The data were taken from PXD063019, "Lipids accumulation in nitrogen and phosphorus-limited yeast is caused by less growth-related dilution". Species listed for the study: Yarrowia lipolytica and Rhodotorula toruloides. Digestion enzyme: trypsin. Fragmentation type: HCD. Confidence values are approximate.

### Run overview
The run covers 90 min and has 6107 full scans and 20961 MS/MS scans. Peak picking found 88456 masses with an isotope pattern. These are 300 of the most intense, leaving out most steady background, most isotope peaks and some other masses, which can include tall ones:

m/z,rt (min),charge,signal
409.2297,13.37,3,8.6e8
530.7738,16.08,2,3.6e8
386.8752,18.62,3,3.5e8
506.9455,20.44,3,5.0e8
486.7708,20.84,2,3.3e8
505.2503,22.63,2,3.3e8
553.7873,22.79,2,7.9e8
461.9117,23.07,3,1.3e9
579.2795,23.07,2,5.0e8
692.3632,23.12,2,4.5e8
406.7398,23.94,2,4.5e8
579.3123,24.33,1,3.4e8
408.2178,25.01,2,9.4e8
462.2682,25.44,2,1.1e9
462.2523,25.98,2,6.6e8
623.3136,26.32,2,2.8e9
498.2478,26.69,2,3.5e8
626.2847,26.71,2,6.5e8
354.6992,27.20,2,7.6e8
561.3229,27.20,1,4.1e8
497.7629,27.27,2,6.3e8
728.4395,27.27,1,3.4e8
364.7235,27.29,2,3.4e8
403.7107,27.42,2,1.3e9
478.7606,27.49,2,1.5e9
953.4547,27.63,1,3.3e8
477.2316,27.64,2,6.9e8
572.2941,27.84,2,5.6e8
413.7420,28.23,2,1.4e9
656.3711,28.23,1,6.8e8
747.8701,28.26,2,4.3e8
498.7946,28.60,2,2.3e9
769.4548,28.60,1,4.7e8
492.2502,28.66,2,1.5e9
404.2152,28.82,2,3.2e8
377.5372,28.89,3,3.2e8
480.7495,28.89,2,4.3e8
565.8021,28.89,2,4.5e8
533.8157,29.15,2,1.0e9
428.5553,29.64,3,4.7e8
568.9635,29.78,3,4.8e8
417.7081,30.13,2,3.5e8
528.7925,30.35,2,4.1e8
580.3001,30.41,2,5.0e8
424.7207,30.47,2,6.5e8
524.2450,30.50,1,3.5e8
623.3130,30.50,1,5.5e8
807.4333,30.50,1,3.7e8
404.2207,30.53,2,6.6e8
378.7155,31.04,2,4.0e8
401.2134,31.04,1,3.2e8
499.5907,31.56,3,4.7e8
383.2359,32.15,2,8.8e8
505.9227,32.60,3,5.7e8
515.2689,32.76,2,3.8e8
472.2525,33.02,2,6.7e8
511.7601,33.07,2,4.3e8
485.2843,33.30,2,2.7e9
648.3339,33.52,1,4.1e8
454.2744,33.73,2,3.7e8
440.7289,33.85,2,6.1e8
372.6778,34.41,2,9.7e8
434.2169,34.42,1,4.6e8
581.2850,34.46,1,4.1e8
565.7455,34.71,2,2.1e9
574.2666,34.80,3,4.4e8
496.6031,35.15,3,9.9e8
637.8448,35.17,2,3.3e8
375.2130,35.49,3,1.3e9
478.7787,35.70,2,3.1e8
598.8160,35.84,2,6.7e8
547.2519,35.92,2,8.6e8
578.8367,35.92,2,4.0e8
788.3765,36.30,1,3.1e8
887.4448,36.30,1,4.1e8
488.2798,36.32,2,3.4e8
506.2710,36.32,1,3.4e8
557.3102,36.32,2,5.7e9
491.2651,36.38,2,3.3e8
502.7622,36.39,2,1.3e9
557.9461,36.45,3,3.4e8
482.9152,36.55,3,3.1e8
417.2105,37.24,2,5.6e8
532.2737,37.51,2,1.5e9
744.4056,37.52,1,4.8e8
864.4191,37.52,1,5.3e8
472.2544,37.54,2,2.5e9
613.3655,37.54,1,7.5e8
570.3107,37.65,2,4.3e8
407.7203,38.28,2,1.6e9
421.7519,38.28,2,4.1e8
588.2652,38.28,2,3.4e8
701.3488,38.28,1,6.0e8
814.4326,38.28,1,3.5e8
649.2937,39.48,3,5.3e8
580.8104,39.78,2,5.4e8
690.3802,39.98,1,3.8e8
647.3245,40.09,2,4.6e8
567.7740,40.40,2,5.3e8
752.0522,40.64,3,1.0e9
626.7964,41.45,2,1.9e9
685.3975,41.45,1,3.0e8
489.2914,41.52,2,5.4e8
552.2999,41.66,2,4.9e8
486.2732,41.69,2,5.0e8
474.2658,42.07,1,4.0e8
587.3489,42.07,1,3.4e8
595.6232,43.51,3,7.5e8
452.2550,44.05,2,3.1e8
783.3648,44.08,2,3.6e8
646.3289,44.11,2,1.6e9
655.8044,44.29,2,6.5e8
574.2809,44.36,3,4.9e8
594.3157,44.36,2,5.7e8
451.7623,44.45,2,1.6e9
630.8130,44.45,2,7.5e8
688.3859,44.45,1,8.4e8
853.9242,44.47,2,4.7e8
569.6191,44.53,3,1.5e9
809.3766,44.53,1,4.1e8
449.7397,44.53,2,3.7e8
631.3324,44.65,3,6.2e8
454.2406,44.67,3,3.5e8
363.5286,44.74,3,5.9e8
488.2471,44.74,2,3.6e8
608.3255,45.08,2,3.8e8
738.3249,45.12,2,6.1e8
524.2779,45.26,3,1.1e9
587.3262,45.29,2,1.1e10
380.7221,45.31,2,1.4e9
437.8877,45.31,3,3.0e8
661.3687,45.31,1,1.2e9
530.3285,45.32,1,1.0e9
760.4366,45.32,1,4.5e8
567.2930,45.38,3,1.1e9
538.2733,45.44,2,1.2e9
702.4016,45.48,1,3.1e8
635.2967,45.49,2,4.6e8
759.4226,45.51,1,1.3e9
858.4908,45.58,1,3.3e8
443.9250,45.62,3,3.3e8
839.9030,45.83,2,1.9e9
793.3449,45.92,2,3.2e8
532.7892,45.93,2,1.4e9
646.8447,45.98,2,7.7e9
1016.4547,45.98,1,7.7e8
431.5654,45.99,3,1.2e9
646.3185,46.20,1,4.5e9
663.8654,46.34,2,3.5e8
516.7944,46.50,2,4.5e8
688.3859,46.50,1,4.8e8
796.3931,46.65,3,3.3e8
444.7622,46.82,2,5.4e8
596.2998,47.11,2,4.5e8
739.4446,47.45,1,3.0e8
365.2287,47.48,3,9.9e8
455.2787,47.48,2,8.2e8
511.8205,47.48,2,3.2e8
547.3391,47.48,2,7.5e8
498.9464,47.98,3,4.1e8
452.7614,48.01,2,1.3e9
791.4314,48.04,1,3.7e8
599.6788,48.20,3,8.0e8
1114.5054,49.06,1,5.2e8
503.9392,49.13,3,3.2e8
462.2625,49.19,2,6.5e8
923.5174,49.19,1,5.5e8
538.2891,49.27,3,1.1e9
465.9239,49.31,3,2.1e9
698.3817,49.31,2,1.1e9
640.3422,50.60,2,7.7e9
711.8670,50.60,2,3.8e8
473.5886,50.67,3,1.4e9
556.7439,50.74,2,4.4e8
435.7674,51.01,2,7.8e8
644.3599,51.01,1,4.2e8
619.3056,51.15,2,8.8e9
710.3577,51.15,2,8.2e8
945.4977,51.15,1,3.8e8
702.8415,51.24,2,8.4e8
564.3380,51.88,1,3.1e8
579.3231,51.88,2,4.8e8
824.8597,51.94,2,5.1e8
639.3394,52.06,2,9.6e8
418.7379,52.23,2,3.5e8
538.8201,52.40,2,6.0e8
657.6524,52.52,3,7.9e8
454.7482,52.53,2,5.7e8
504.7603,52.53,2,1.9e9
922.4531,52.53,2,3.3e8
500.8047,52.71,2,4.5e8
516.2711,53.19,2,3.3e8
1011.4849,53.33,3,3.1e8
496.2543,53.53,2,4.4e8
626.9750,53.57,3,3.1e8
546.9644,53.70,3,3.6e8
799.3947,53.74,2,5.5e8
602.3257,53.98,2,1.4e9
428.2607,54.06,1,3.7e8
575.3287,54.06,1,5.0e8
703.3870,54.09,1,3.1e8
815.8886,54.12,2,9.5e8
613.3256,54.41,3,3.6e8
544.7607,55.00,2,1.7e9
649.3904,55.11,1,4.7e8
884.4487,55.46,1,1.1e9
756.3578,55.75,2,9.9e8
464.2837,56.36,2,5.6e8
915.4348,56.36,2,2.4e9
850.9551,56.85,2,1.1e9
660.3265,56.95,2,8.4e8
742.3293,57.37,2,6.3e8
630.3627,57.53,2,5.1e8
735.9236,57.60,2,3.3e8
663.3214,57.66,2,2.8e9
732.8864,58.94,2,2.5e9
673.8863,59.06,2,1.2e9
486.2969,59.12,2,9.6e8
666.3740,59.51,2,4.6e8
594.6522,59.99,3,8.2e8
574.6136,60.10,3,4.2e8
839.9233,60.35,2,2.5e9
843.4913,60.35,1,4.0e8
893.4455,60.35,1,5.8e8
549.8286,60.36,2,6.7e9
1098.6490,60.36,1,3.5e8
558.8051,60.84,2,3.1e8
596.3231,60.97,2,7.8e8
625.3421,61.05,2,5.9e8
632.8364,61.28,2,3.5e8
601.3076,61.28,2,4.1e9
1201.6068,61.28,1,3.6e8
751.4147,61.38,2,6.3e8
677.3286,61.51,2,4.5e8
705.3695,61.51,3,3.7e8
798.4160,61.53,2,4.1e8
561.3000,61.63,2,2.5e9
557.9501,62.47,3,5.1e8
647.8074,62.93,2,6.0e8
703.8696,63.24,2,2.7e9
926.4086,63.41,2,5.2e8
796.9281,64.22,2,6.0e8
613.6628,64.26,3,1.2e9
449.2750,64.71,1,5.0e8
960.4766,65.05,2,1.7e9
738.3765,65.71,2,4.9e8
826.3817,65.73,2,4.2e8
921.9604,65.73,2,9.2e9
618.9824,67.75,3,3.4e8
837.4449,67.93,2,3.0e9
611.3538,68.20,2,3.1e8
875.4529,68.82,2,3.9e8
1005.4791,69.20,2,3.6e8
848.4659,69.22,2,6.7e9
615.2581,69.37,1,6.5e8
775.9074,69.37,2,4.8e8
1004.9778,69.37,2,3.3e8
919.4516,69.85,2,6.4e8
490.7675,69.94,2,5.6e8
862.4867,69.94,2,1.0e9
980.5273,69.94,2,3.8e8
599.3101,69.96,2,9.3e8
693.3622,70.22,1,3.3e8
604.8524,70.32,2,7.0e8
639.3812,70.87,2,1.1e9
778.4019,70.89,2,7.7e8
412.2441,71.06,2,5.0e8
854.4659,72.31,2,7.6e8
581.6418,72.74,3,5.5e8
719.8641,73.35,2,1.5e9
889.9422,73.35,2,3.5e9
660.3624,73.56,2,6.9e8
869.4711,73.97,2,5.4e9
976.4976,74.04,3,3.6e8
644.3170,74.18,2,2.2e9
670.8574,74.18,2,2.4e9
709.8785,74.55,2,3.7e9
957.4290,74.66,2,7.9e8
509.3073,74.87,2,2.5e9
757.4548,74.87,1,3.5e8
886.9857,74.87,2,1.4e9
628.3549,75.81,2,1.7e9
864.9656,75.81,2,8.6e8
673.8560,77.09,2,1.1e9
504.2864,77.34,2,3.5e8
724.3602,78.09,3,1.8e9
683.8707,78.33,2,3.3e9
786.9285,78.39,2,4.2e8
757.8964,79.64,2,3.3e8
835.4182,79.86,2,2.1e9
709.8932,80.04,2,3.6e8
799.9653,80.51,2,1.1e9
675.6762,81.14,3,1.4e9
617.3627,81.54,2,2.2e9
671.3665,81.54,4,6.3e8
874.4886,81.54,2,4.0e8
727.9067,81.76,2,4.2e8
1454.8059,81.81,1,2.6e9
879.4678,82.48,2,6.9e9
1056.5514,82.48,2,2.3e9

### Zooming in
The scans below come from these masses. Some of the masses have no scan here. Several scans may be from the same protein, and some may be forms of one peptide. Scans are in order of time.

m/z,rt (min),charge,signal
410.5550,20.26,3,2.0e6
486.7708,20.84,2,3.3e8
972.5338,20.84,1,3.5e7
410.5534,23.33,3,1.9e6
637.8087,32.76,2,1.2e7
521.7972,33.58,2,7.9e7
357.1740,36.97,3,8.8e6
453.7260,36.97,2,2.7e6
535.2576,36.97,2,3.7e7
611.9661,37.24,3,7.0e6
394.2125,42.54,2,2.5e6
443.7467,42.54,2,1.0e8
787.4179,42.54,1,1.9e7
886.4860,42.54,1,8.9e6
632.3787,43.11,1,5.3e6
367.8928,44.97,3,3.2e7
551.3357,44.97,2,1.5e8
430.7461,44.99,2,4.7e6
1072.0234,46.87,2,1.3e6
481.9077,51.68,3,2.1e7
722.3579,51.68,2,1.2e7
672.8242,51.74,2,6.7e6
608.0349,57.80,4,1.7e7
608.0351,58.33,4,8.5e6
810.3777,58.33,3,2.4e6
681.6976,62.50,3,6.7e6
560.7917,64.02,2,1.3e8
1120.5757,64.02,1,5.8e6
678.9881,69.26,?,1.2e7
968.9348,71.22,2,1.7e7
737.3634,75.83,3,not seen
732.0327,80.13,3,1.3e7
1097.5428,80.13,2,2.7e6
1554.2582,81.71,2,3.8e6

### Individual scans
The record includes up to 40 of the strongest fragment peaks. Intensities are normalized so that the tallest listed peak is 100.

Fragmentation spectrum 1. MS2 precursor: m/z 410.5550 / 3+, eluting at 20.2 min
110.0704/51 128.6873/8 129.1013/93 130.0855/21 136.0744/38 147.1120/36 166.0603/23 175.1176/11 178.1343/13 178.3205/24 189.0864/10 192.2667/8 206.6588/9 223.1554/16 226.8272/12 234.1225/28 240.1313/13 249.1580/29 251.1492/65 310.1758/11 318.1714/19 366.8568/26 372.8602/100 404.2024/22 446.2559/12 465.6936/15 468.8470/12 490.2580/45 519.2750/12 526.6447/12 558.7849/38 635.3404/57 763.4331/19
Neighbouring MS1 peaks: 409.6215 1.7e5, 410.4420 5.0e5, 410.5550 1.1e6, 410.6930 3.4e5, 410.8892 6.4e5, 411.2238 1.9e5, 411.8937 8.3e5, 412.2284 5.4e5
Marked peaks: y9^3 (372.8602); y1-18 (129.1013); b2 (251.1492); y5 (635.3404); H immonium (110.0704); y8^2 (490.2580); y9^2 (558.7849); Y immonium (136.0744); y1 (147.1120); b7^2 (404.2024); y1-17 (130.0855); y6 (763.4331); y5^2 (318.1714); a2 (223.1554); y2 (310.1758)
What it could be:
1. LHSEKPDIYK | 99%

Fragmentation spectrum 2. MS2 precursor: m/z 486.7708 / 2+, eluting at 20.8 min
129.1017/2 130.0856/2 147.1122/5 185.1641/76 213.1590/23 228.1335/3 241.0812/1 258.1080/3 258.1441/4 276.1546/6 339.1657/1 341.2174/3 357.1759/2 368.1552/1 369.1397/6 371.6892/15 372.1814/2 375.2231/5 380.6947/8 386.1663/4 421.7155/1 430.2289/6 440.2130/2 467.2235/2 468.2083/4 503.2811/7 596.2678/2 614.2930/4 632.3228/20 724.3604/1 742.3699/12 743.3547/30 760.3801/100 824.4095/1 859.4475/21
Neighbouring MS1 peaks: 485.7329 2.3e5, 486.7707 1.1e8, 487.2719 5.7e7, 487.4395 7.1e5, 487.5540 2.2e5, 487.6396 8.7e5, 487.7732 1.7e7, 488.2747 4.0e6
Marked peaks: y6 (760.3801); a2 (185.1641); y6-17 (743.3547); b2 (213.1590); y7 (859.4475); y5 (632.3228); y6-18^2 (371.6892); y6-18 (742.3699); y6^2 (380.6947); y4 (503.2811); y2 (276.1546); y7^2 (430.2289); y3 (375.2231); y1 (147.1122); QEQ internal (386.1663); y2-18 (258.1441); b3 (341.2174); QE internal (258.1080); VQ internal (228.1335); VQE internal (357.1759); y6-17^2 (372.1814); y1-17 (130.0856); y1-18 (129.1017); QEQ-18 internal (368.1552); y7-17^2 (421.7155); VQE-18 internal (339.1657)
What it could be:
1. LVQEQVEK | 99%

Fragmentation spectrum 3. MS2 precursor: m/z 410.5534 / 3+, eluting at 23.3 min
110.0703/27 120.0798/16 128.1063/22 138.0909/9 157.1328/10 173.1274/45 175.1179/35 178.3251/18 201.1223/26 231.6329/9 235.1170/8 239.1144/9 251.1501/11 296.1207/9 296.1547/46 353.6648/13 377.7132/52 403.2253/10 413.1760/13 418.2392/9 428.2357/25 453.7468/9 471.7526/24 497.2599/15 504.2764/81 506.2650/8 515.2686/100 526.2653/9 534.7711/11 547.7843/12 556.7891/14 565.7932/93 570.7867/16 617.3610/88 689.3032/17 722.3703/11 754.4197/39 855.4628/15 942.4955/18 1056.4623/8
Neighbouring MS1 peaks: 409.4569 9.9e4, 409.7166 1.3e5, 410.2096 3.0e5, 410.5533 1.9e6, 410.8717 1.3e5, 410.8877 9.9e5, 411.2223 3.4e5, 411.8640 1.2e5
Marked peaks: y9^2 (515.2686); y10^2 (565.7932); y5 (617.3610); y4 (504.2764); y6^2 (377.7132); a2 (173.1274); y6 (754.4197); y1 (175.1179); H immonium (110.0703); b2 (201.1223); y7^2 (428.2357); y8^2 (471.7526); y8 (942.4955); y7 (855.4628); y10-18^2 (556.7891); SSTH internal (413.1760); HL internal (251.1501); y3 (403.2253); TH internal (239.1144); y9-18^2 (506.2650)
What it could be:
1. VTSSTHLTVER | 99%

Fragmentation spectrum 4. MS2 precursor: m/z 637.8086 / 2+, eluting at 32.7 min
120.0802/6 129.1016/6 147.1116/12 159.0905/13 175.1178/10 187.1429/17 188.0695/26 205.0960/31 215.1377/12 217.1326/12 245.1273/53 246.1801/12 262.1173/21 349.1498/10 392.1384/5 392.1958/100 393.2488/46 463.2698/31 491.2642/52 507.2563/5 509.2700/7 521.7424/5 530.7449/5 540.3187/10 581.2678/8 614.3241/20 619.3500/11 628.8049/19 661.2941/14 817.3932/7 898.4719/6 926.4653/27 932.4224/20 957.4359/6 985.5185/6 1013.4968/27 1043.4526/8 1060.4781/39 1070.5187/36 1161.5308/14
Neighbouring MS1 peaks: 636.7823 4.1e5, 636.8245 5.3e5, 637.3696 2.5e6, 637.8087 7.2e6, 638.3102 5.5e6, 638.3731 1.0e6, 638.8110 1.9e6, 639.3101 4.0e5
Marked peaks: y9 (1060.4781); b10 (1070.5187); y1 (205.0960); b8 (926.4653); b9 (1013.4968); y2 (262.1173); y8 (932.4224); b5 (614.3241); precursor-18^2 (628.8049); a2 (187.1429); y10 (1161.5308); y6 (661.2941); W immonium (159.0905); b2 (215.1377); y3 (349.1498); y10^2 (581.2678); y9-17 (1043.4526); y7 (817.3932); a8 (898.4719); y9-18^2 (521.7424); y9^2 (530.7449); b9^2 (507.2563)
What it could be:
1. LTQDRPSQSGW | 99%

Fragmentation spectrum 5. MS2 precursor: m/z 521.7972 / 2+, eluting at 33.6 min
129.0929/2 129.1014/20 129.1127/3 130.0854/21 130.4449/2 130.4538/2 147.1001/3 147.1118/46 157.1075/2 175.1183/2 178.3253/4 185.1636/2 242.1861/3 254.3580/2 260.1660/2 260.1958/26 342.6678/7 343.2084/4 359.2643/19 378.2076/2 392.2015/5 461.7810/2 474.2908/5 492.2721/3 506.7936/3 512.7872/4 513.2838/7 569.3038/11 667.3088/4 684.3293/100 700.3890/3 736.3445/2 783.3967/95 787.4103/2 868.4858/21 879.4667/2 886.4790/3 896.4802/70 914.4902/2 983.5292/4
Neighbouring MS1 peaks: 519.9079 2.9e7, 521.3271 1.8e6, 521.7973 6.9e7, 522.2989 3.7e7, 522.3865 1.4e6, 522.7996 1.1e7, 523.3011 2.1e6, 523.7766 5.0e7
Marked peaks: b6 (684.3293); b7 (783.3967); b8 (896.4802); y1 (147.1118); y2 (260.1958); y1-17 (130.0854); a8 (868.4858); y1-18 (129.1014); y3 (359.2643); b5 (569.3038); b6^2 (342.6678); precursor-17^2 (513.2838); y4 (474.2908); b7^2 (392.2015); b6-17 (667.3088); precursor-18^2 (512.7872); b3 (343.2084); y8 (886.4790); a1 (129.1127); y6 (700.3890); y2-18 (242.1861); y7 (787.4103)
What it could be:
1. RVSPEDVIK | 99%

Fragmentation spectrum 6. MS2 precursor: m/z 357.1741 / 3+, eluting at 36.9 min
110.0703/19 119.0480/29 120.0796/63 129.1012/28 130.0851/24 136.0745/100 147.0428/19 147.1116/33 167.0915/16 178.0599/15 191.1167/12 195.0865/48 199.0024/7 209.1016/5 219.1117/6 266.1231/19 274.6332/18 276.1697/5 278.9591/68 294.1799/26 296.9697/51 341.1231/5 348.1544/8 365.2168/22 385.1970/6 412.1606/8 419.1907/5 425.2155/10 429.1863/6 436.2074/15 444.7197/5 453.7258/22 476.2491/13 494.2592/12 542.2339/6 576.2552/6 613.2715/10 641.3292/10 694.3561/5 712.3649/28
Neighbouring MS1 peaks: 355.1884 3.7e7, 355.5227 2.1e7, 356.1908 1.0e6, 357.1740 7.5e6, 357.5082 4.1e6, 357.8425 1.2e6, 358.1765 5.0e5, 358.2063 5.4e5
Marked peaks: Y immonium (136.0745); F immonium (120.0796); GH internal (195.0865); y1 (147.1116); y1-18 (129.1012); y6 (712.3649); y2 (294.1799); y1-17 (130.0851); y8^2 (453.7258); y3 (365.2168); H immonium (110.0703); GHA internal (266.1231); GH-28 internal (167.0915); y4-18 (476.2491); AF-28 internal (191.1167); y4 (494.2592); y7^2 (425.2155); y5 (641.3292); AFE internal (348.1544); b4 (429.1863); b5 (576.2552); AF internal (219.1117); HA internal (209.1016); AFEA internal (419.1907); y8-18^2 (444.7197); y6-18 (694.3561); y2-18 (276.1697)
What it could be:
1. YGHAFEAFK | 99%

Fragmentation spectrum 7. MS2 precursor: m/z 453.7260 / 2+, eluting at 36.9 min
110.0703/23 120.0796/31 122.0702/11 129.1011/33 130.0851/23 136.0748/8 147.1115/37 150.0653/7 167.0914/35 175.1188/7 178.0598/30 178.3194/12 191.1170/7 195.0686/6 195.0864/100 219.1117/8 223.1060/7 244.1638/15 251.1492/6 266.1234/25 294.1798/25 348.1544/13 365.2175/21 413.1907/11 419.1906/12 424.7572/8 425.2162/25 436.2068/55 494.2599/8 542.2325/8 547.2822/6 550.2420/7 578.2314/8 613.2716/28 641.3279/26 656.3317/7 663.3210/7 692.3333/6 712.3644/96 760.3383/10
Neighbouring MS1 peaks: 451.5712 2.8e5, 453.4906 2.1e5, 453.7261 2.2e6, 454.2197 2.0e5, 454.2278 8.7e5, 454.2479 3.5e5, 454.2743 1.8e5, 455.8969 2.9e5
Compared with scan 6, this peptide measures about 163.06 Da lighter. The two peak together, so the shorter may have broken off the longer in the ion source. Shared peaks include scan 6's y1, y2, y3, y4, y5, y6 and y7^2. Shifted by that mass: that scan's b4 to 266.1234 (b3 here), b5 to 413.1907 (b4 here).
Marked peaks: b2 (195.0864); y6 (712.3644); y1 (147.1115); a2 (167.0914); y1-18 (129.1011); F immonium (120.0796); b6 (613.2716); y5 (641.3279); b3 (266.1234); y7^2 (425.2162); y2 (294.1798); H immonium (110.0703); y1-17 (130.0851); y3 (365.2175); AFE internal (348.1544); AFEA internal (419.1906); b4 (413.1907); b7 (760.3383); AF internal (219.1117); b5 (542.2325); y4 (494.2599); AF-28 internal (191.1170)
What it could be:
1. GHAFEAFK | 99%

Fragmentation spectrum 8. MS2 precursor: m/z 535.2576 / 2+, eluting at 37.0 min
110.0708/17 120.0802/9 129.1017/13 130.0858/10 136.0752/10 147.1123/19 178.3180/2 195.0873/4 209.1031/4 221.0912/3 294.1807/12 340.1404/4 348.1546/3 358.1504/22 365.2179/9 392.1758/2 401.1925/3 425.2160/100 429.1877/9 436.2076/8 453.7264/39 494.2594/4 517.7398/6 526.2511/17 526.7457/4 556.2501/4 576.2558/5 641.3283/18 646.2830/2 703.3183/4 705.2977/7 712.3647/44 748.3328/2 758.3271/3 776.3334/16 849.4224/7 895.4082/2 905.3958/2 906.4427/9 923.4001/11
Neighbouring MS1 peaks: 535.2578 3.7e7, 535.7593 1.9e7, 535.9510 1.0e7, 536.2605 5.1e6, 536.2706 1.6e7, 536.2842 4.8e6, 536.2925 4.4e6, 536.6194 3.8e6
Same neutral mass as scan 6, at another charge and at about the same time. Shared peaks include scan 6's y1, y2, y3, y4, y5, y6, y7^2 and y8^2.
Marked peaks: y7^2 (425.2160); y6 (712.3647); y8^2 (453.7264); b3 (358.1504); y1 (147.1123); y5 (641.3283); H immonium (110.0708); precursor-18^2 (526.2511); b7 (776.3334); y1-18 (129.1017); y2 (294.1807); b8 (923.4001); Y immonium (136.0752); y1-17 (130.0858); b4 (429.1877); F immonium (120.0802); y3 (365.2179); y8 (906.4427); y7 (849.4224); b6 (705.2977); b5 (576.2558); HA internal (209.1031); GH internal (195.0873); precursor-17^2 (526.7457); y4 (494.2594); b3-18 (340.1404); AFE internal (348.1546); b2 (221.0912); a4 (401.1925); b7-18 (758.3271); b8-18 (905.3958); a8 (895.4082)
What it could be:
1. YGHAFEAFK | 99%

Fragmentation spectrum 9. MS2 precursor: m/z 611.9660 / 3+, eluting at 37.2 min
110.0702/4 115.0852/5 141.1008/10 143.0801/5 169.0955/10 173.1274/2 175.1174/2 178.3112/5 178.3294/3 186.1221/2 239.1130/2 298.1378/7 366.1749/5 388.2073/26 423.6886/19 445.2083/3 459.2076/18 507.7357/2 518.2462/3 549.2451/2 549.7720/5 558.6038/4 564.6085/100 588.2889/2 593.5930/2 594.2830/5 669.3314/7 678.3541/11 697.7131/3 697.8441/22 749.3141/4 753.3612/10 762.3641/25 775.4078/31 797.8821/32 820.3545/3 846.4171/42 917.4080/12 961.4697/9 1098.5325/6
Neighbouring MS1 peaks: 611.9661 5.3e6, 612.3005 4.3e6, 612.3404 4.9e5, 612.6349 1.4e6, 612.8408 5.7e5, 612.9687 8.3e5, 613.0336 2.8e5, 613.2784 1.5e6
Marked peaks: y17^3 (564.6085); y17^2 (846.4171); y16^2 (797.8821); y7 (775.4078); y7^2 (388.2073); y15^2 (762.3641); y14^2 (697.8441); y6 (678.3541); AP-28 internal (141.1008); AP internal (169.0955); y15-18^2 (753.3612); y9 (961.4697); y13^2 (669.3314); PAE internal (298.1378); y10 (1098.5325); a2 (115.0852); b7 (594.2830); b2 (143.0801); y10^2 (549.7720); H immonium (110.0702); y18^3 (588.2889); y1 (175.1174)
What it could be:
1. AAPAEGPAAHDAPPTFSAR | 99%

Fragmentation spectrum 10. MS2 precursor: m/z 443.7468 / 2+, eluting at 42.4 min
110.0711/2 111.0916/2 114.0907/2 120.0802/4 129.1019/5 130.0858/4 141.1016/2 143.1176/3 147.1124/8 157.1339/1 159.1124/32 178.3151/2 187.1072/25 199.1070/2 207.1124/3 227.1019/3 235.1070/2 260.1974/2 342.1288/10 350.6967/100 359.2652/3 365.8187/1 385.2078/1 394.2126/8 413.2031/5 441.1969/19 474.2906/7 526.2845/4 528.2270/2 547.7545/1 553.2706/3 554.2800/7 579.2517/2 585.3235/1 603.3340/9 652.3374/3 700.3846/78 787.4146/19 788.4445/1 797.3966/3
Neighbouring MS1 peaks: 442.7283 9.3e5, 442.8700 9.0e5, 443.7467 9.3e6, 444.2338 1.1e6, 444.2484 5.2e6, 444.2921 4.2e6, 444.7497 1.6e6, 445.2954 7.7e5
Against scan 5, this peptide measures about 156.10 Da lighter. Shared peaks include that scan's y1, y2, y3, y4, y6 and y7. Shifted by that mass: that scan's b3 to 187.1072 (b2 here), b5 to 413.2031 (b4 here), b6 to 528.2270 (b5 here).
Marked peaks: y6^2 (350.6967); y6 (700.3846); a2 (159.1124); b2 (187.1072); y7 (787.4146); PEDV internal (441.1969); PED internal (342.1288); y5 (603.3340); y1 (147.1124); y7^2 (394.2126); PEDVI internal (554.2800); y4 (474.2906); b4 (413.2031); y1-18 (129.1019); y1-17 (130.0858); PE internal (227.1019); y3 (359.2652); PE-28 internal (199.1070); y2 (260.1974); b5 (528.2270); y7-18^2 (385.2078); y5-18 (585.3235)
What it could be:
1. VSPEDVIK | 99%

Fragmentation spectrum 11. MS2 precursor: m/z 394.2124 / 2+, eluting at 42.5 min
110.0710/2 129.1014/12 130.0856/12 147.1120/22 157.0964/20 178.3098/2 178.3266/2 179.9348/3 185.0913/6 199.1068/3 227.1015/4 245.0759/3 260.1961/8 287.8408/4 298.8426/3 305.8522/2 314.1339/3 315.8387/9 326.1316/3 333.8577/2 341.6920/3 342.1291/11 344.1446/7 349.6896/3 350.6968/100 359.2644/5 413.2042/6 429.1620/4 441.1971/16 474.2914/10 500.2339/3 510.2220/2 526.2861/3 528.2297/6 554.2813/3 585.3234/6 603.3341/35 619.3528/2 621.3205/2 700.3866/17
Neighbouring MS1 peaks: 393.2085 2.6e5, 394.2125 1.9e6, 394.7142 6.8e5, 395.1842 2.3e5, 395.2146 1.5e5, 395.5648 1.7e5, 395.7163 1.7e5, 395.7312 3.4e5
Relative to scan 10, the neutral mass is about 99.07 Da lighter. The two peak together, so the shorter may have broken off the longer in the ion source. Shared peaks include scan 10's y1, y2, y3, y4, y5, y6 and y6^2. Moved by the same mass: that scan's b4 to 314.1339 (b3 here), b5 to 429.1620 (b4 here).
Marked peaks: y6^2 (350.6968); y5 (603.3341); y1 (147.1120); a2 (157.0964); y6 (700.3866); PEDV internal (441.1971); y1-17 (130.0856); y1-18 (129.1014); PED internal (342.1291); y4 (474.2914); y2 (260.1961); EDV internal (344.1446); b2 (185.0913); y5-18 (585.3234); b5 (528.2297); y3 (359.2644); b4 (429.1620); PE internal (227.1015); PEDVI internal (554.2813); PE-28 internal (199.1068); a5 (500.2339); ED internal (245.0759); b3 (314.1339); y6-18^2 (341.6920); EDV-18 internal (326.1316); b5-18 (510.2220)
What it could be:
1. SPEDVIK | 99%

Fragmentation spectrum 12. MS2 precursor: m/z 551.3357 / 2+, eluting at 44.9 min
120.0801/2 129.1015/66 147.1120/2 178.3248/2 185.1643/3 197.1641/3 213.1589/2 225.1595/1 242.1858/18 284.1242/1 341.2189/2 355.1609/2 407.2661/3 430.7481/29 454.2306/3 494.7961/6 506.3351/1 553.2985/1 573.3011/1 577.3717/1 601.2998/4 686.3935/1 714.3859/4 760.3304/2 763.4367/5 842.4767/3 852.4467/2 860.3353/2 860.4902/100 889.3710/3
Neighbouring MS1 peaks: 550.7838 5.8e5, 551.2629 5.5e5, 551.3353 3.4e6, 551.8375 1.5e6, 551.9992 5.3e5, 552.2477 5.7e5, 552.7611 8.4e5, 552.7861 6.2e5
Marked peaks: y8 (860.4902); y1-18 (129.1015); y8^2 (430.7481); b2 (242.1858); y9^2 (494.7961); y7 (763.4367); PGEAVF internal (601.2998); y3 (407.2661); PGEAV internal (454.2306); b8 (842.4767); y1 (147.1120); PGEA internal (355.1609); F immonium (120.0801); y5 (577.3717); b2-17 (225.1595); PGE internal (284.1242); y4 (506.3351)
What it could be:
1. LKPGEAVFLK | 99%

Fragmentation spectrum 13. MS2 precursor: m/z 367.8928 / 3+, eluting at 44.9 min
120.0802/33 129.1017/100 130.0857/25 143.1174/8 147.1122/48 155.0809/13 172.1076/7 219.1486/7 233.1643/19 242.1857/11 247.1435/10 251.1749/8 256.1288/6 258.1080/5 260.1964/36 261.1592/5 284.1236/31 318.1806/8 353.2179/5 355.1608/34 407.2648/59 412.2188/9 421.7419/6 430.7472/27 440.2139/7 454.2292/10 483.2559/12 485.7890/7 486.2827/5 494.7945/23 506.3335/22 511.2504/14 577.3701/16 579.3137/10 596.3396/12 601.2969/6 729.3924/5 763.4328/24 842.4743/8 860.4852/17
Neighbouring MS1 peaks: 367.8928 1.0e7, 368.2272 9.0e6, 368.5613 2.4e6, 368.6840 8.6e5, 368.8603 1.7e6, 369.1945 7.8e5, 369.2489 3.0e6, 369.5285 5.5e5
The same neutral mass as scan 12, in a different charge state and at about the same time. The peaks in common include scan 12's y1, y3, y4, y5, y7, y8, y8^2 and y9^2.
Marked peaks: y1-18 (129.1017); y3 (407.2648); y1 (147.1122); y2 (260.1964); PGEA internal (355.1608); F immonium (120.0802); PGE internal (284.1236); y8^2 (430.7472); y1-17 (130.0857); y7 (763.4328); y9^2 (494.7945); y4 (506.3335); FL-28 internal (233.1643); y8 (860.4852); y5 (577.3701); PG internal (155.0809); b6 (596.3396); b2 (242.1857); b6-17 (579.3137); VF internal (247.1435); PGEAV internal (454.2292); KPGE internal (412.2188); AVF internal (318.1806); b8 (842.4743); y9-18^2 (485.7890); VF-28 internal (219.1486); PGEAVF internal (601.2969); b8^2 (421.7419); FL internal (261.1592); y9-17^2 (486.2827); GEA internal (258.1080)
What it could be:
1. LKPGEAVFLK | 99%

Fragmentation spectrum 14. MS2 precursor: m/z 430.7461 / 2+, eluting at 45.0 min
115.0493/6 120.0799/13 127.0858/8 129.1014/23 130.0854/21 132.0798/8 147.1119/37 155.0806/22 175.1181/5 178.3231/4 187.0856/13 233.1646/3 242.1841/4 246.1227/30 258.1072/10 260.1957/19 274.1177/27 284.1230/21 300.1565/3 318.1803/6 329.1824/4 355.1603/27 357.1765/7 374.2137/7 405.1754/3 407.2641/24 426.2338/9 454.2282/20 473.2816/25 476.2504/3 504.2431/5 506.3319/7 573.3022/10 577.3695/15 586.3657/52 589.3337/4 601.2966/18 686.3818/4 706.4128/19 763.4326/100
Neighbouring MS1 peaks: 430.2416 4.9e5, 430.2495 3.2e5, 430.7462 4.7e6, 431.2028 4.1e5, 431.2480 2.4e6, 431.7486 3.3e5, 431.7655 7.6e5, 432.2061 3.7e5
Relative to scan 13, this peptide measures about 241.18 Da lighter. Shared peaks include that scan's y1, y2, y3, y4, y5 and y7. Moved by the same mass: that scan's b6 to 355.1603 (b4 here), b8 to 601.2966 (b6 here).
Marked peaks: y7 (763.4326); y1 (147.1119); b4 (355.1603); y3 (407.2641); y1-18 (129.1014); b2 (155.0806); b3 (284.1230); y1-17 (130.0854); b5 (454.2282); y2 (260.1957); y6 (706.4128); b6 (601.2966); y5 (577.3695); F immonium (120.0799); a6 (573.3022); GEA internal (258.1072); a5 (426.2338); a2 (127.0858); y4 (506.3319); GEAV internal (357.1765); AVF internal (318.1803); y2-18 (242.1841); EAV internal (300.1565)
What it could be:
1. PGEAVFLK | 99%

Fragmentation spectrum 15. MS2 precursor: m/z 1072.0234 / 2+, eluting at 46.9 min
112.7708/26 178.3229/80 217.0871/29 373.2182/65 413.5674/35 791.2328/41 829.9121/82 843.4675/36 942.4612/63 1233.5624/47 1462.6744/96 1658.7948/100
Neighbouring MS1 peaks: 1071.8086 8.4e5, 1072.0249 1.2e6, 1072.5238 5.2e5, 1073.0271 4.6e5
Marked peaks: y15 (1658.7948); y13 (1462.6744); y15^2 (829.9121); y3 (373.2182); y18^2 (942.4612); y7 (843.4675)
What it could be:
1. STAGPAPVSAAEM[Oxidation]NLQTQPTR | 90%

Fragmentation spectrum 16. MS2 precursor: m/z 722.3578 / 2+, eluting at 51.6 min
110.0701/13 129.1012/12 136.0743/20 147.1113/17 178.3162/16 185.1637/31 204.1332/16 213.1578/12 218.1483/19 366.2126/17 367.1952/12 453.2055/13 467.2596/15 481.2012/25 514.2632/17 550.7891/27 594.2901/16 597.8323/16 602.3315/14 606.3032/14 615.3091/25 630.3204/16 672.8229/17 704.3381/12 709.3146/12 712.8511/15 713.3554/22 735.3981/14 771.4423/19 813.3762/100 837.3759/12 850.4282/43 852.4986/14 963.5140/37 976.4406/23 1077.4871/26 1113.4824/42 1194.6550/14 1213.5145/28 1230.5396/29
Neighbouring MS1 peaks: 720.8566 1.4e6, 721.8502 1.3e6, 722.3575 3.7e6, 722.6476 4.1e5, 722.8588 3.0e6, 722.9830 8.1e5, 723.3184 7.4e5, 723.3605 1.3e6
Marked peaks: y8 (850.4282); b10 (1113.4824); y9 (963.5140); y10^2 (550.7891); y11^2 (615.3091); b4 (481.2012); precursor-18^2 (713.3554); y2 (218.1483); y1 (147.1113); y12^2 (672.8229); b5 (594.2901); y7 (735.3981); y11-18^2 (606.3032); a4 (453.2055); H immonium (110.0701); y1-18 (129.1012); b6 (709.3146); b8 (837.3759)
What it could be:
1. VDEHIDGAFEIAK | 99%

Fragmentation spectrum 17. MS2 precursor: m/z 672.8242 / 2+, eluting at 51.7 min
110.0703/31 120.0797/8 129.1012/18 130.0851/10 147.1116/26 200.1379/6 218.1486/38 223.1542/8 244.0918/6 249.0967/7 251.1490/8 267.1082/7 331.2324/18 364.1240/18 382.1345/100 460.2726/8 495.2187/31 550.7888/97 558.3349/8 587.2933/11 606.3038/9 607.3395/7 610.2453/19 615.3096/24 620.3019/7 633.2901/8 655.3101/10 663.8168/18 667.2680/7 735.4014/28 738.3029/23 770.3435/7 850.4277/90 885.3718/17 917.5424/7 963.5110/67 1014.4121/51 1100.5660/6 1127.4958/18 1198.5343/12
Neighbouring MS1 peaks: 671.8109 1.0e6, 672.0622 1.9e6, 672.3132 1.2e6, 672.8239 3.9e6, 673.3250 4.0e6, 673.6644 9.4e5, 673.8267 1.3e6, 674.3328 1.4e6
Relative to scan 16, this peptide measures about 99.07 Da lighter. Shared peaks include that scan's y1, y2, y7, y8, y9, y10^2 and y11^2. Shifted by that mass: scan 16's b4 to 382.1345 (b3 here), b5 to 495.2187 (b4 here), b6 to 610.2453 (b5 here), b8 to 738.3029 (b7 here), b10 to 1014.4121 (b9 here).
Marked peaks: b3 (382.1345); y10^2 (550.7888); y8 (850.4277); y9 (963.5110); b9 (1014.4121); y2 (218.1486); H immonium (110.0703); b4 (495.2187); y7 (735.4014); y1 (147.1116); y11^2 (615.3096); b7 (738.3029); b5 (610.2453); precursor-18^2 (663.8168); b3-18 (364.1240); b10 (1127.4958); y1-18 (129.1012); y3 (331.2324); b8 (885.3718); b11 (1198.5343); y1-17 (130.0851); y11-18^2 (606.3038); HI-28 internal (223.1542); HI internal (251.1490); F immonium (120.0797); y4 (460.2726); EH internal (267.1082); EH-18 internal (249.0967); b6 (667.2680); y5 (607.3395); DGA internal (244.0918); y10 (1100.5660); y2-18 (200.1379)
What it could be:
1. DEHIDGAFEIAK | 99%

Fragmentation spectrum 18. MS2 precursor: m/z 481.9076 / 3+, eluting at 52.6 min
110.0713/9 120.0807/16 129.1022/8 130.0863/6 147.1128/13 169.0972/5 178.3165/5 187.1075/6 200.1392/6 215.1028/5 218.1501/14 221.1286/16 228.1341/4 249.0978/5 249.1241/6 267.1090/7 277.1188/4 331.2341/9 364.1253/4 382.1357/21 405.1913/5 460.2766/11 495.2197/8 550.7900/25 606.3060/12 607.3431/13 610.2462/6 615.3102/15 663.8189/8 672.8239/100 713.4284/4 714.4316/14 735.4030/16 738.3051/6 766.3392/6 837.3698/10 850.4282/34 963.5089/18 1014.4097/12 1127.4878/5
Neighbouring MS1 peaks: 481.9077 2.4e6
Same neutral mass as scan 16, in a different charge state. The peaks in common include scan 16's y1, y2, y7, y8, y9, y10^2, y11^2 and y12^2.
Marked peaks: y12^2 (672.8239); y8 (850.4282); y10^2 (550.7900); DEH internal (382.1357); y9 (963.5089); y7 (735.4030); F immonium (120.0807); y11^2 (615.3102); y2 (218.1501); y5 (607.3431); y1 (147.1128); y11-18^2 (606.3060); y4 (460.2766); b8 (837.3698); H immonium (110.0713); y3 (331.2341); y12-18^2 (663.8189); DEHI internal (495.2197); y1-18 (129.1022); EH internal (267.1090); y2-18 (200.1392); b7 (766.3392); FE-28 internal (249.1241); y1-17 (130.0863); a2 (187.1075); b2 (215.1028); EH-18 internal (249.0978); FE internal (277.1188); DEH-18 internal (364.1253)
What it could be:
1. VDEHIDGAFEIAK | 99%

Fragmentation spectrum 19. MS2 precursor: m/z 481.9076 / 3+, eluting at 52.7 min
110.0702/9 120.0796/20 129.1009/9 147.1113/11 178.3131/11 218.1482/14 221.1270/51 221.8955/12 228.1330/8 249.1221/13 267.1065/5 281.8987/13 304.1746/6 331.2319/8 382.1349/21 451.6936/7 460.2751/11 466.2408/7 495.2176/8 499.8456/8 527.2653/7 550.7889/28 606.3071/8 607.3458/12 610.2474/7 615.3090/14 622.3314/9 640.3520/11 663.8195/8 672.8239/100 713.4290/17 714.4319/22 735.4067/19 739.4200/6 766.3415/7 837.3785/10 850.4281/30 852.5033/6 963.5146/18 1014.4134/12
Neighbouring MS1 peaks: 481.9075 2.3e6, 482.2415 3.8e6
Same precursor as scan 18 and at about the same time. Recurring here: that scan's y4, y5, y7, y8, y9, y10^2, y11^2 and y12^2.
Marked peaks: y12^2 (672.8239); y8 (850.4281); y10^2 (550.7889); DEH internal (382.1349); F immonium (120.0796); y7 (735.4067); y9 (963.5146); y11^2 (615.3090); y2 (218.1482); y5 (607.3458); y4 (460.2751); y1 (147.1113); b8 (837.3785); y1-18 (129.1009); H immonium (110.0702); y11-18^2 (606.3071); y12-18^2 (663.8195); y3 (331.2319); DEHI internal (495.2176); b7 (766.3415); y5^2 (304.1746); EH internal (267.1065)
What it could be:
1. VDEHIDGAFEIAK | 99%

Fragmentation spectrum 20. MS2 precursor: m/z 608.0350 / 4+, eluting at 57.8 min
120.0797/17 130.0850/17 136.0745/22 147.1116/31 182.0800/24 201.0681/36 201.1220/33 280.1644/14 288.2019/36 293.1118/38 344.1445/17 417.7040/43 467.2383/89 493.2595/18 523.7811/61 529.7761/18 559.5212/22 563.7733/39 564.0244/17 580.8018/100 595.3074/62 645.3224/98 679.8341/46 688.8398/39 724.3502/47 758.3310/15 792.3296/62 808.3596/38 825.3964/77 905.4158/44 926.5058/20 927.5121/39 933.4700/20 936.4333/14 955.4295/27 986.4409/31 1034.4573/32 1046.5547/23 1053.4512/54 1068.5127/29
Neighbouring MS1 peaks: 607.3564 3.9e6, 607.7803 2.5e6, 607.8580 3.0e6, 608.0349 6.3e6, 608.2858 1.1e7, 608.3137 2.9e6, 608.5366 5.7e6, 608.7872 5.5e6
Marked peaks: b9^2 (580.8018); b10^2 (645.3224); b7^2 (467.2383); y7 (825.3964); y5 (595.3074); b8^2 (523.7811); y8 (1053.4512); y6 (724.3502); b11-18^2 (679.8341); b6^2 (417.7040); b11^2 (688.8398); EY internal (293.1118); y1 (147.1116); b8 (1046.5547); Y immonium (136.0745); b7 (933.4700); b4 (493.2595); y1-17 (130.0850)
What it could be:
1. RQAHLC[Nethylmaleimide]VLNESC[Nethylmaleimide]TEGEYVK | 99%

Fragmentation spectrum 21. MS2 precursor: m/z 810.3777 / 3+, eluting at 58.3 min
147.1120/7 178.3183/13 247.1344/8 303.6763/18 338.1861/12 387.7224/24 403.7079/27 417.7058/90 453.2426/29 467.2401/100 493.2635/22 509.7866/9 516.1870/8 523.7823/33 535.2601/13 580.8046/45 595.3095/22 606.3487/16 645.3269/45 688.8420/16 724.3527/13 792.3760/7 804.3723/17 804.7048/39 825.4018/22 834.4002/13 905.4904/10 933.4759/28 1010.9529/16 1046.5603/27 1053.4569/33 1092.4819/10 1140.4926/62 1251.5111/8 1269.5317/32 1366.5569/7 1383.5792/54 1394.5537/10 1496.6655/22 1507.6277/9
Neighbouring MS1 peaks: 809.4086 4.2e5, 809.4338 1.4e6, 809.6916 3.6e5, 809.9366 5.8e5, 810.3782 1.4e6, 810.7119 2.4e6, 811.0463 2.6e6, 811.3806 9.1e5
Same neutral mass as scan 20, at another charge and at about the same time. Recurring here: that scan's b9^2, b10^2, b11^2, y1, y5, y6, y7 and y8.
Marked peaks: b7^2 (467.2401); b6^2 (417.7058); y9 (1140.4926); y11 (1383.5792); b10^2 (645.3269); b9^2 (580.8046); precursor-17^3 (804.7048); b8^2 (523.7823); y8 (1053.4569); y10 (1269.5317); b7 (933.4759); b8 (1046.5603); y7 (825.4018); b4 (493.2635); y5 (595.3095); y12 (1496.6655); b5^2 (303.6763); precursor-18^3 (804.3723); b5 (606.3487); b11^2 (688.8420); b16^2 (1010.9529); b6 (834.4002); y6 (724.3527); b17^2 (1092.4819); b4^2 (247.1344); y10-18 (1251.5111); y11-17 (1366.5569); y1 (147.1120)
What it could be:
1. RQAHLC[Nethylmaleimide]VLNESC[Nethylmaleimide]TEGEYVK | 99%

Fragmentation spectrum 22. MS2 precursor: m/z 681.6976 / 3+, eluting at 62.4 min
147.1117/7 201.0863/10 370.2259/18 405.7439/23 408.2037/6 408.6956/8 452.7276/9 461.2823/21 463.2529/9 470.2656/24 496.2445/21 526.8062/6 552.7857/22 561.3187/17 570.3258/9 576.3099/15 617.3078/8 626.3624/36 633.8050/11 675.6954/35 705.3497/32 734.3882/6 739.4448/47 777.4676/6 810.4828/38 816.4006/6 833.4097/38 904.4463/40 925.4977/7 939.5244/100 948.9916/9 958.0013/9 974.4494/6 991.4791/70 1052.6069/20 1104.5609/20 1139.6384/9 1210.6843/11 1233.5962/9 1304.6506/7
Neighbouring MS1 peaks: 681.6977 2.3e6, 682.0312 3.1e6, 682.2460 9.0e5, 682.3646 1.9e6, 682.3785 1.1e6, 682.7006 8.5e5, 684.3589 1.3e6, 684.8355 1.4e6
Marked peaks: b9 (939.5244); y9 (991.4791); b7 (739.4448); y8 (904.4463); y7 (833.4097); b8 (810.4828); b6 (626.3624); precursor-18^3 (675.6954); y6 (705.3497); b9^2 (470.2656); b8^2 (405.7439); y10^2 (552.7857); y9^2 (496.2445); y4 (461.2823); y10 (1104.5609); b10 (1052.6069); b7^2 (370.2259); b11-18^2 (561.3187); y5 (576.3099); b12 (1210.6843); AE internal (201.0863); y8^2 (452.7276); b11^2 (570.3258); b11 (1139.6384); y11 (1233.5962); b18^2 (948.9916); y11^2 (617.3078); y7-17^2 (408.6956); y12 (1304.6506); y1 (147.1117); y9-17 (974.4494); b10^2 (526.8062); y7-18^2 (408.2037); b14^2 (734.3882)
What it could be:
1. RELGGLLAELSAQEDGTRK | 99%

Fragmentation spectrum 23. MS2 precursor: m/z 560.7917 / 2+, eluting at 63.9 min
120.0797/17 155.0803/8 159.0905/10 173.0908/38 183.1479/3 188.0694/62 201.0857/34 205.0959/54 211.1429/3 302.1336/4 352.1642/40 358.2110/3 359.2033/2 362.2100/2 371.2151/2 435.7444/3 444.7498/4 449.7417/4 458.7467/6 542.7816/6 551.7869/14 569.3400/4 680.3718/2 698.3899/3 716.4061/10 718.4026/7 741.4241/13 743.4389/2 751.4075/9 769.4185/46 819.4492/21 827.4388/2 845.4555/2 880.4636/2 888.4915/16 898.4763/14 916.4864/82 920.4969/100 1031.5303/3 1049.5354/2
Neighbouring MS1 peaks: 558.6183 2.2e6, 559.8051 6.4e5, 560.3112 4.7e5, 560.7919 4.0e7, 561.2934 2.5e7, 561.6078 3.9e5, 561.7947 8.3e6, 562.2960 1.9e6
Marked peaks: y7 (920.4969); b8 (916.4864); y1 (205.0959); b7 (769.4185); y2 (352.1642); a2 (173.0908); b2 (201.0857); y6 (819.4492); F immonium (120.0797); a8 (888.4915); b8-18 (898.4763); precursor-18^2 (551.7869); a7 (741.4241); W immonium (159.0905); b7-18 (751.4075); y5 (718.4026); b8^2 (458.7467); b8-18^2 (449.7417); b3 (302.1336); PI internal (211.1429); PIF internal (358.2110); PI-28 internal (183.1479); y8-18 (1031.5303); TTR internal (359.2033); y8 (1049.5354)
What it could be:
1. AETTRPIFW | 99%

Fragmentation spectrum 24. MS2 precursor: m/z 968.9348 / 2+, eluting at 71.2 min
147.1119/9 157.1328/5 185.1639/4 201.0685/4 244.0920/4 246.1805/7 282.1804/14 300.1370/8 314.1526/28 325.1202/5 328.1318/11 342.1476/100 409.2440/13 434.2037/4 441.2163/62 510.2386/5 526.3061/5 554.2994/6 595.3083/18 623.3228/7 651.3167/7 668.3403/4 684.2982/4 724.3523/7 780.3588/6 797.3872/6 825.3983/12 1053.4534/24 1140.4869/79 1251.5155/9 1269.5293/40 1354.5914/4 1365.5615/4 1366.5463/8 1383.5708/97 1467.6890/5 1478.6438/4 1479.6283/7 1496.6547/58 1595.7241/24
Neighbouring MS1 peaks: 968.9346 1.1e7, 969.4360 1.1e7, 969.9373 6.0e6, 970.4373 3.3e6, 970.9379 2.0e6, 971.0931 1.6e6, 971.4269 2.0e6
Against scan 20, this peptide measures about 492.26 Da lighter. Shared peaks include that scan's y1, y5, y6, y7 and y8. Shifted by that mass: scan 20's b7 to 441.2163 (b3 here), b8 to 554.2994 (b4 here).
Marked peaks: b2 (342.1476); y11 (1383.5708); y9 (1140.4869); b3 (441.2163); y12 (1496.6547); y10 (1269.5293); a2 (314.1526); y13 (1595.7241); y8 (1053.4534); y5 (595.3083); y3 (409.2440); y7 (825.3983); C[Nethylmaleimide]V internal (328.1318); y1 (147.1119); y10-18 (1251.5155); C[Nethylmaleimide]V-28 internal (300.1370); y11-17 (1366.5463); b5-17 (651.3167); y6 (724.3523); y12-17 (1479.6283); y2 (246.1805); b6 (797.3872); b4 (554.2994); b6-17 (780.3588); a4 (526.3061); y11-18 (1365.5615); NE internal (244.0920); b5 (668.3403); y12-18 (1478.6438)
What it could be:
1. LC[Nethylmaleimide]VLNESC[Nethylmaleimide]TEGEYVK | 99%

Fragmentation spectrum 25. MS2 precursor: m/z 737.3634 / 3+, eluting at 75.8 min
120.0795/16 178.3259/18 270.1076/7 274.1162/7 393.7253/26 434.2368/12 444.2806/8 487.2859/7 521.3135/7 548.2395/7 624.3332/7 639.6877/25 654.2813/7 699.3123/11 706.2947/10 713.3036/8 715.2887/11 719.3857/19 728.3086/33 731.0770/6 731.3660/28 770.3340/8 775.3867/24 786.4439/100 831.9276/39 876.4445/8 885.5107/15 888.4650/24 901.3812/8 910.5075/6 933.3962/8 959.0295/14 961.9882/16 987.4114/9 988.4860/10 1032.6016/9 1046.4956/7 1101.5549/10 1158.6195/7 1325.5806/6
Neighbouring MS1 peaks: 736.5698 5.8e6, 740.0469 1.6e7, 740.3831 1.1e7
Marked peaks: y7 (786.4439); y14^2 (831.9276); precursor-18^3 (731.3660); y7^2 (393.7253); y15^2 (888.4650); y13^2 (775.3867); y16^2 (961.9882); F immonium (120.0795); y8 (885.5107); b8-18 (901.3812); b5 (548.2395); b3-18 (270.1076); b11 (1325.5806)
What it could be:
1. GTEM[Oxidation]LLEEMQFVPTADRVK | 90%

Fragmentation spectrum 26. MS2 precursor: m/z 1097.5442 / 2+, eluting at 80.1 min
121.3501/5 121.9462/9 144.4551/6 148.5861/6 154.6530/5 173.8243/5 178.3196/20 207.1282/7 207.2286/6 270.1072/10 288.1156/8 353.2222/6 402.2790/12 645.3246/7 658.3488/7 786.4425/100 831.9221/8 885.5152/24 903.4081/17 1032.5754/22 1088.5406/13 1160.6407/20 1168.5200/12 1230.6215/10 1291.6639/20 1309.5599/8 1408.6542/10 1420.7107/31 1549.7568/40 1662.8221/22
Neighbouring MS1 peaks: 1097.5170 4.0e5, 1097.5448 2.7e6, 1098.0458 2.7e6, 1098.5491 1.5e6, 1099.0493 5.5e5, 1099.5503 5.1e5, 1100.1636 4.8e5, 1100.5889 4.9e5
Compared with scan 25, this peptide measures about 15.99 Da lighter. Recurring here: that scan's y7, y8 and y14^2. Shifted by that mass: scan 25's b11 to 1309.5599.
Marked peaks: y7 (786.4425); y13 (1549.7568); y12 (1420.7107); y8 (885.5152); y9 (1032.5754); y14 (1662.8221); y10 (1160.6407); y11 (1291.6639); b8 (903.4081); precursor-18^2 (1088.5406); y3 (402.2790); b12 (1408.6542); b3-18 (270.1072); b11 (1309.5599); y14^2 (831.9221); b3 (288.1156); b6 (645.3246)
What it could be:
1. GTEMLLEEMQFVPTADRVK | 99%

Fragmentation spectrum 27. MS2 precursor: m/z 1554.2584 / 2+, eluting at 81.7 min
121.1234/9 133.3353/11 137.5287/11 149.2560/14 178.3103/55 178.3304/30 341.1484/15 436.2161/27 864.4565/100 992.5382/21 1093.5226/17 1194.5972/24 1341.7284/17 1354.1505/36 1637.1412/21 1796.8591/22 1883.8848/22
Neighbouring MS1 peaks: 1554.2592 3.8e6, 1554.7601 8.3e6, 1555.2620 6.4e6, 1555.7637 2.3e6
Marked peaks: y8 (864.4565); y25^2 (1354.1505); y4 (436.2161); y11 (1194.5972); y18 (1883.8848); y17 (1796.8591)
What it could be:
1. VVDSPENLQLESPTEGAFTTQPLFASSSR | 60%
2. none of these | 40%

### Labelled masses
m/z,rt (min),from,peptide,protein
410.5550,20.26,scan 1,LHSEKPDIYK,Mannose-6-phosphate isomerase (A0A0K3C6T1)
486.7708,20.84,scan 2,LVQEQVEK,Mannose-6-phosphate isomerase (A0A0K3C6T1)
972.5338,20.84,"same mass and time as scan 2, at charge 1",LVQEQVEK,Mannose-6-phosphate isomerase (A0A0K3C6T1)
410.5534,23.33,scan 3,VTSSTHLTVER,RNA binding protein Jsn1 (A0A511KH11)
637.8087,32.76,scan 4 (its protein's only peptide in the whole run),LTQDRPSQSGW,RHTO0S25e01310g1_1 (A0A061BMV2) (rests on one peptide)
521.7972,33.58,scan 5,RVSPEDVIK,Eukaryotic translation initiation factor 2 subunit alpha (A0A511KHB3)
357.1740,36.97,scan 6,YGHAFEAFK,Eukaryotic translation initiation factor 2 subunit alpha (A0A511KHB3)
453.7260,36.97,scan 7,GHAFEAFK,Eukaryotic translation initiation factor 2 subunit alpha (A0A511KHB3)
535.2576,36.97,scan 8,YGHAFEAFK,Eukaryotic translation initiation factor 2 subunit alpha (A0A511KHB3)
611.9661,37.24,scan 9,AAPAEGPAAHDAPPTFSAR,BY PROTMAP: gi|472588504|gb|EMS25976.1| CCR4-NOT transcriptional complex subunit CAF120 [Rhodosporidium toruloides NP11] gi|647396296|emb|CDR38336.1| RHTO0S03e08394g1_1 [Rhodosporidium toruloides] (A0A0K3C835)
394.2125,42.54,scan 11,SPEDVIK,Eukaryotic translation initiation factor 2 subunit alpha (A0A511KHB3)
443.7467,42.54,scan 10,VSPEDVIK,Eukaryotic translation initiation factor 2 subunit alpha (A0A511KHB3)
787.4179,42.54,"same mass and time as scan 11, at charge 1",SPEDVIK,Eukaryotic translation initiation factor 2 subunit alpha (A0A511KHB3)
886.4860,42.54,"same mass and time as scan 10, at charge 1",VSPEDVIK,Eukaryotic translation initiation factor 2 subunit alpha (A0A511KHB3)
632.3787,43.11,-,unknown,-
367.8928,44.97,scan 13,LKPGEAVFLK,Mannose-6-phosphate isomerase (A0A0K3C6T1)
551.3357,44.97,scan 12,LKPGEAVFLK,Mannose-6-phosphate isomerase (A0A0K3C6T1)
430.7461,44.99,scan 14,PGEAVFLK,Mannose-6-phosphate isomerase (A0A0K3C6T1)
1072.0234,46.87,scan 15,STAGPAPVSAAEM[Oxidation]NLQTQPTR,RNA binding protein Jsn1 (A0A511KH11)
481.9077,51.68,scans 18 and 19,VDEHIDGAFEIAK,RNA binding protein Jsn1 (A0A511KH11)
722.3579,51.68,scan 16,VDEHIDGAFEIAK,RNA binding protein Jsn1 (A0A511KH11)
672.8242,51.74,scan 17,DEHIDGAFEIAK,RNA binding protein Jsn1 (A0A511KH11)
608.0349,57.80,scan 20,RQAHLC[Nethylmaleimide]VLNESC[Nethylmaleimide]TEGEYVK,40S ribosomal protein S12 (A0A511KGH5)
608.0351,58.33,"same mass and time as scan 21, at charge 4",RQAHLC[Nethylmaleimide]VLNESC[Nethylmaleimide]TEGEYVK,40S ribosomal protein S12 (A0A511KGH5)
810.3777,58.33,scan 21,RQAHLC[Nethylmaleimide]VLNESC[Nethylmaleimide]TEGEYVK,40S ribosomal protein S12 (A0A511KGH5)
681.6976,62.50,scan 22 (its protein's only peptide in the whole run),RELGGLLAELSAQEDGTRK,Alpha/Beta hydrolase fold (A0A0K3CBT0) (rests on one peptide)
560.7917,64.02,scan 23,AETTRPIFW,RHTO0S01e17216g1_1 (A0A061AF75)
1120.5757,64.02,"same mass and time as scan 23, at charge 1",AETTRPIFW,RHTO0S01e17216g1_1 (A0A061AF75)
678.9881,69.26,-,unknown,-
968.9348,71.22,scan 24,LC[Nethylmaleimide]VLNESC[Nethylmaleimide]TEGEYVK,40S ribosomal protein S12 (A0A511KGH5)
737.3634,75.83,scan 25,GTEM[Oxidation]LLEEMQFVPTADRVK,RHTO0S01e17216g1_1 (A0A061AF75)
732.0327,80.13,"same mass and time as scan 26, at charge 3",GTEMLLEEMQFVPTADRVK,RHTO0S01e17216g1_1 (A0A061AF75)
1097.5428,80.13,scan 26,GTEMLLEEMQFVPTADRVK,RHTO0S01e17216g1_1 (A0A061AF75)
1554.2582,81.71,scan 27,VVDSPENLQLESPTEGAFTTQPLFASSSR (uncertain),"BY PROTMAP: gi|472588504|gb|EMS25976.1| CCR4-NOT transcriptional complex subunit CAF120 [Rhodosporidium toruloides NP11] gi|647396296|emb|CDR38336.1| RHTO0S03e08394g1_1 [Rhodosporidium toruloides] (A0A0K3C835), if the peptide is right"

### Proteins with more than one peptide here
- Scans 1, 2, 12, 13 and 14: 4 peptides of Mannose-6-phosphate isomerase (FGENESH: predicted gene_1.213, A0A0K3C6T1). These scans cover residues 118-127, 211-218 and 262-271 of its 425 residues.
- Scans 3, 15, 16, 17, 18 and 19: 4 peptides of RNA binding protein Jsn1 (Rt10032_c08g3678, A0A511KH11). These scans cover residues 83-95, 735-755 and 1255-1265 of its 1506 residues.
- Scans 5, 6, 7, 8, 10 and 11: 5 peptides of Eukaryotic translation initiation factor 2 subunit alpha (Rt10032_c07g3332, A0A511KHB3). These scans cover residues 84-92 and 133-141 of its 298 residues.
- Scans 20, 21 and 24: 2 peptides of 40S ribosomal protein S12 (Rt10032_c07g3032, A0A511KGH5). These scans cover residues 62-80 of its 194 residues.
- Scans 23, 25 and 26: 2 peptides of RHTO0S01e17216g1_1 (RHTO0S_01e17216g, A0A061AF75). These scans cover residues 286-304 and 318-326 of its 599 residues.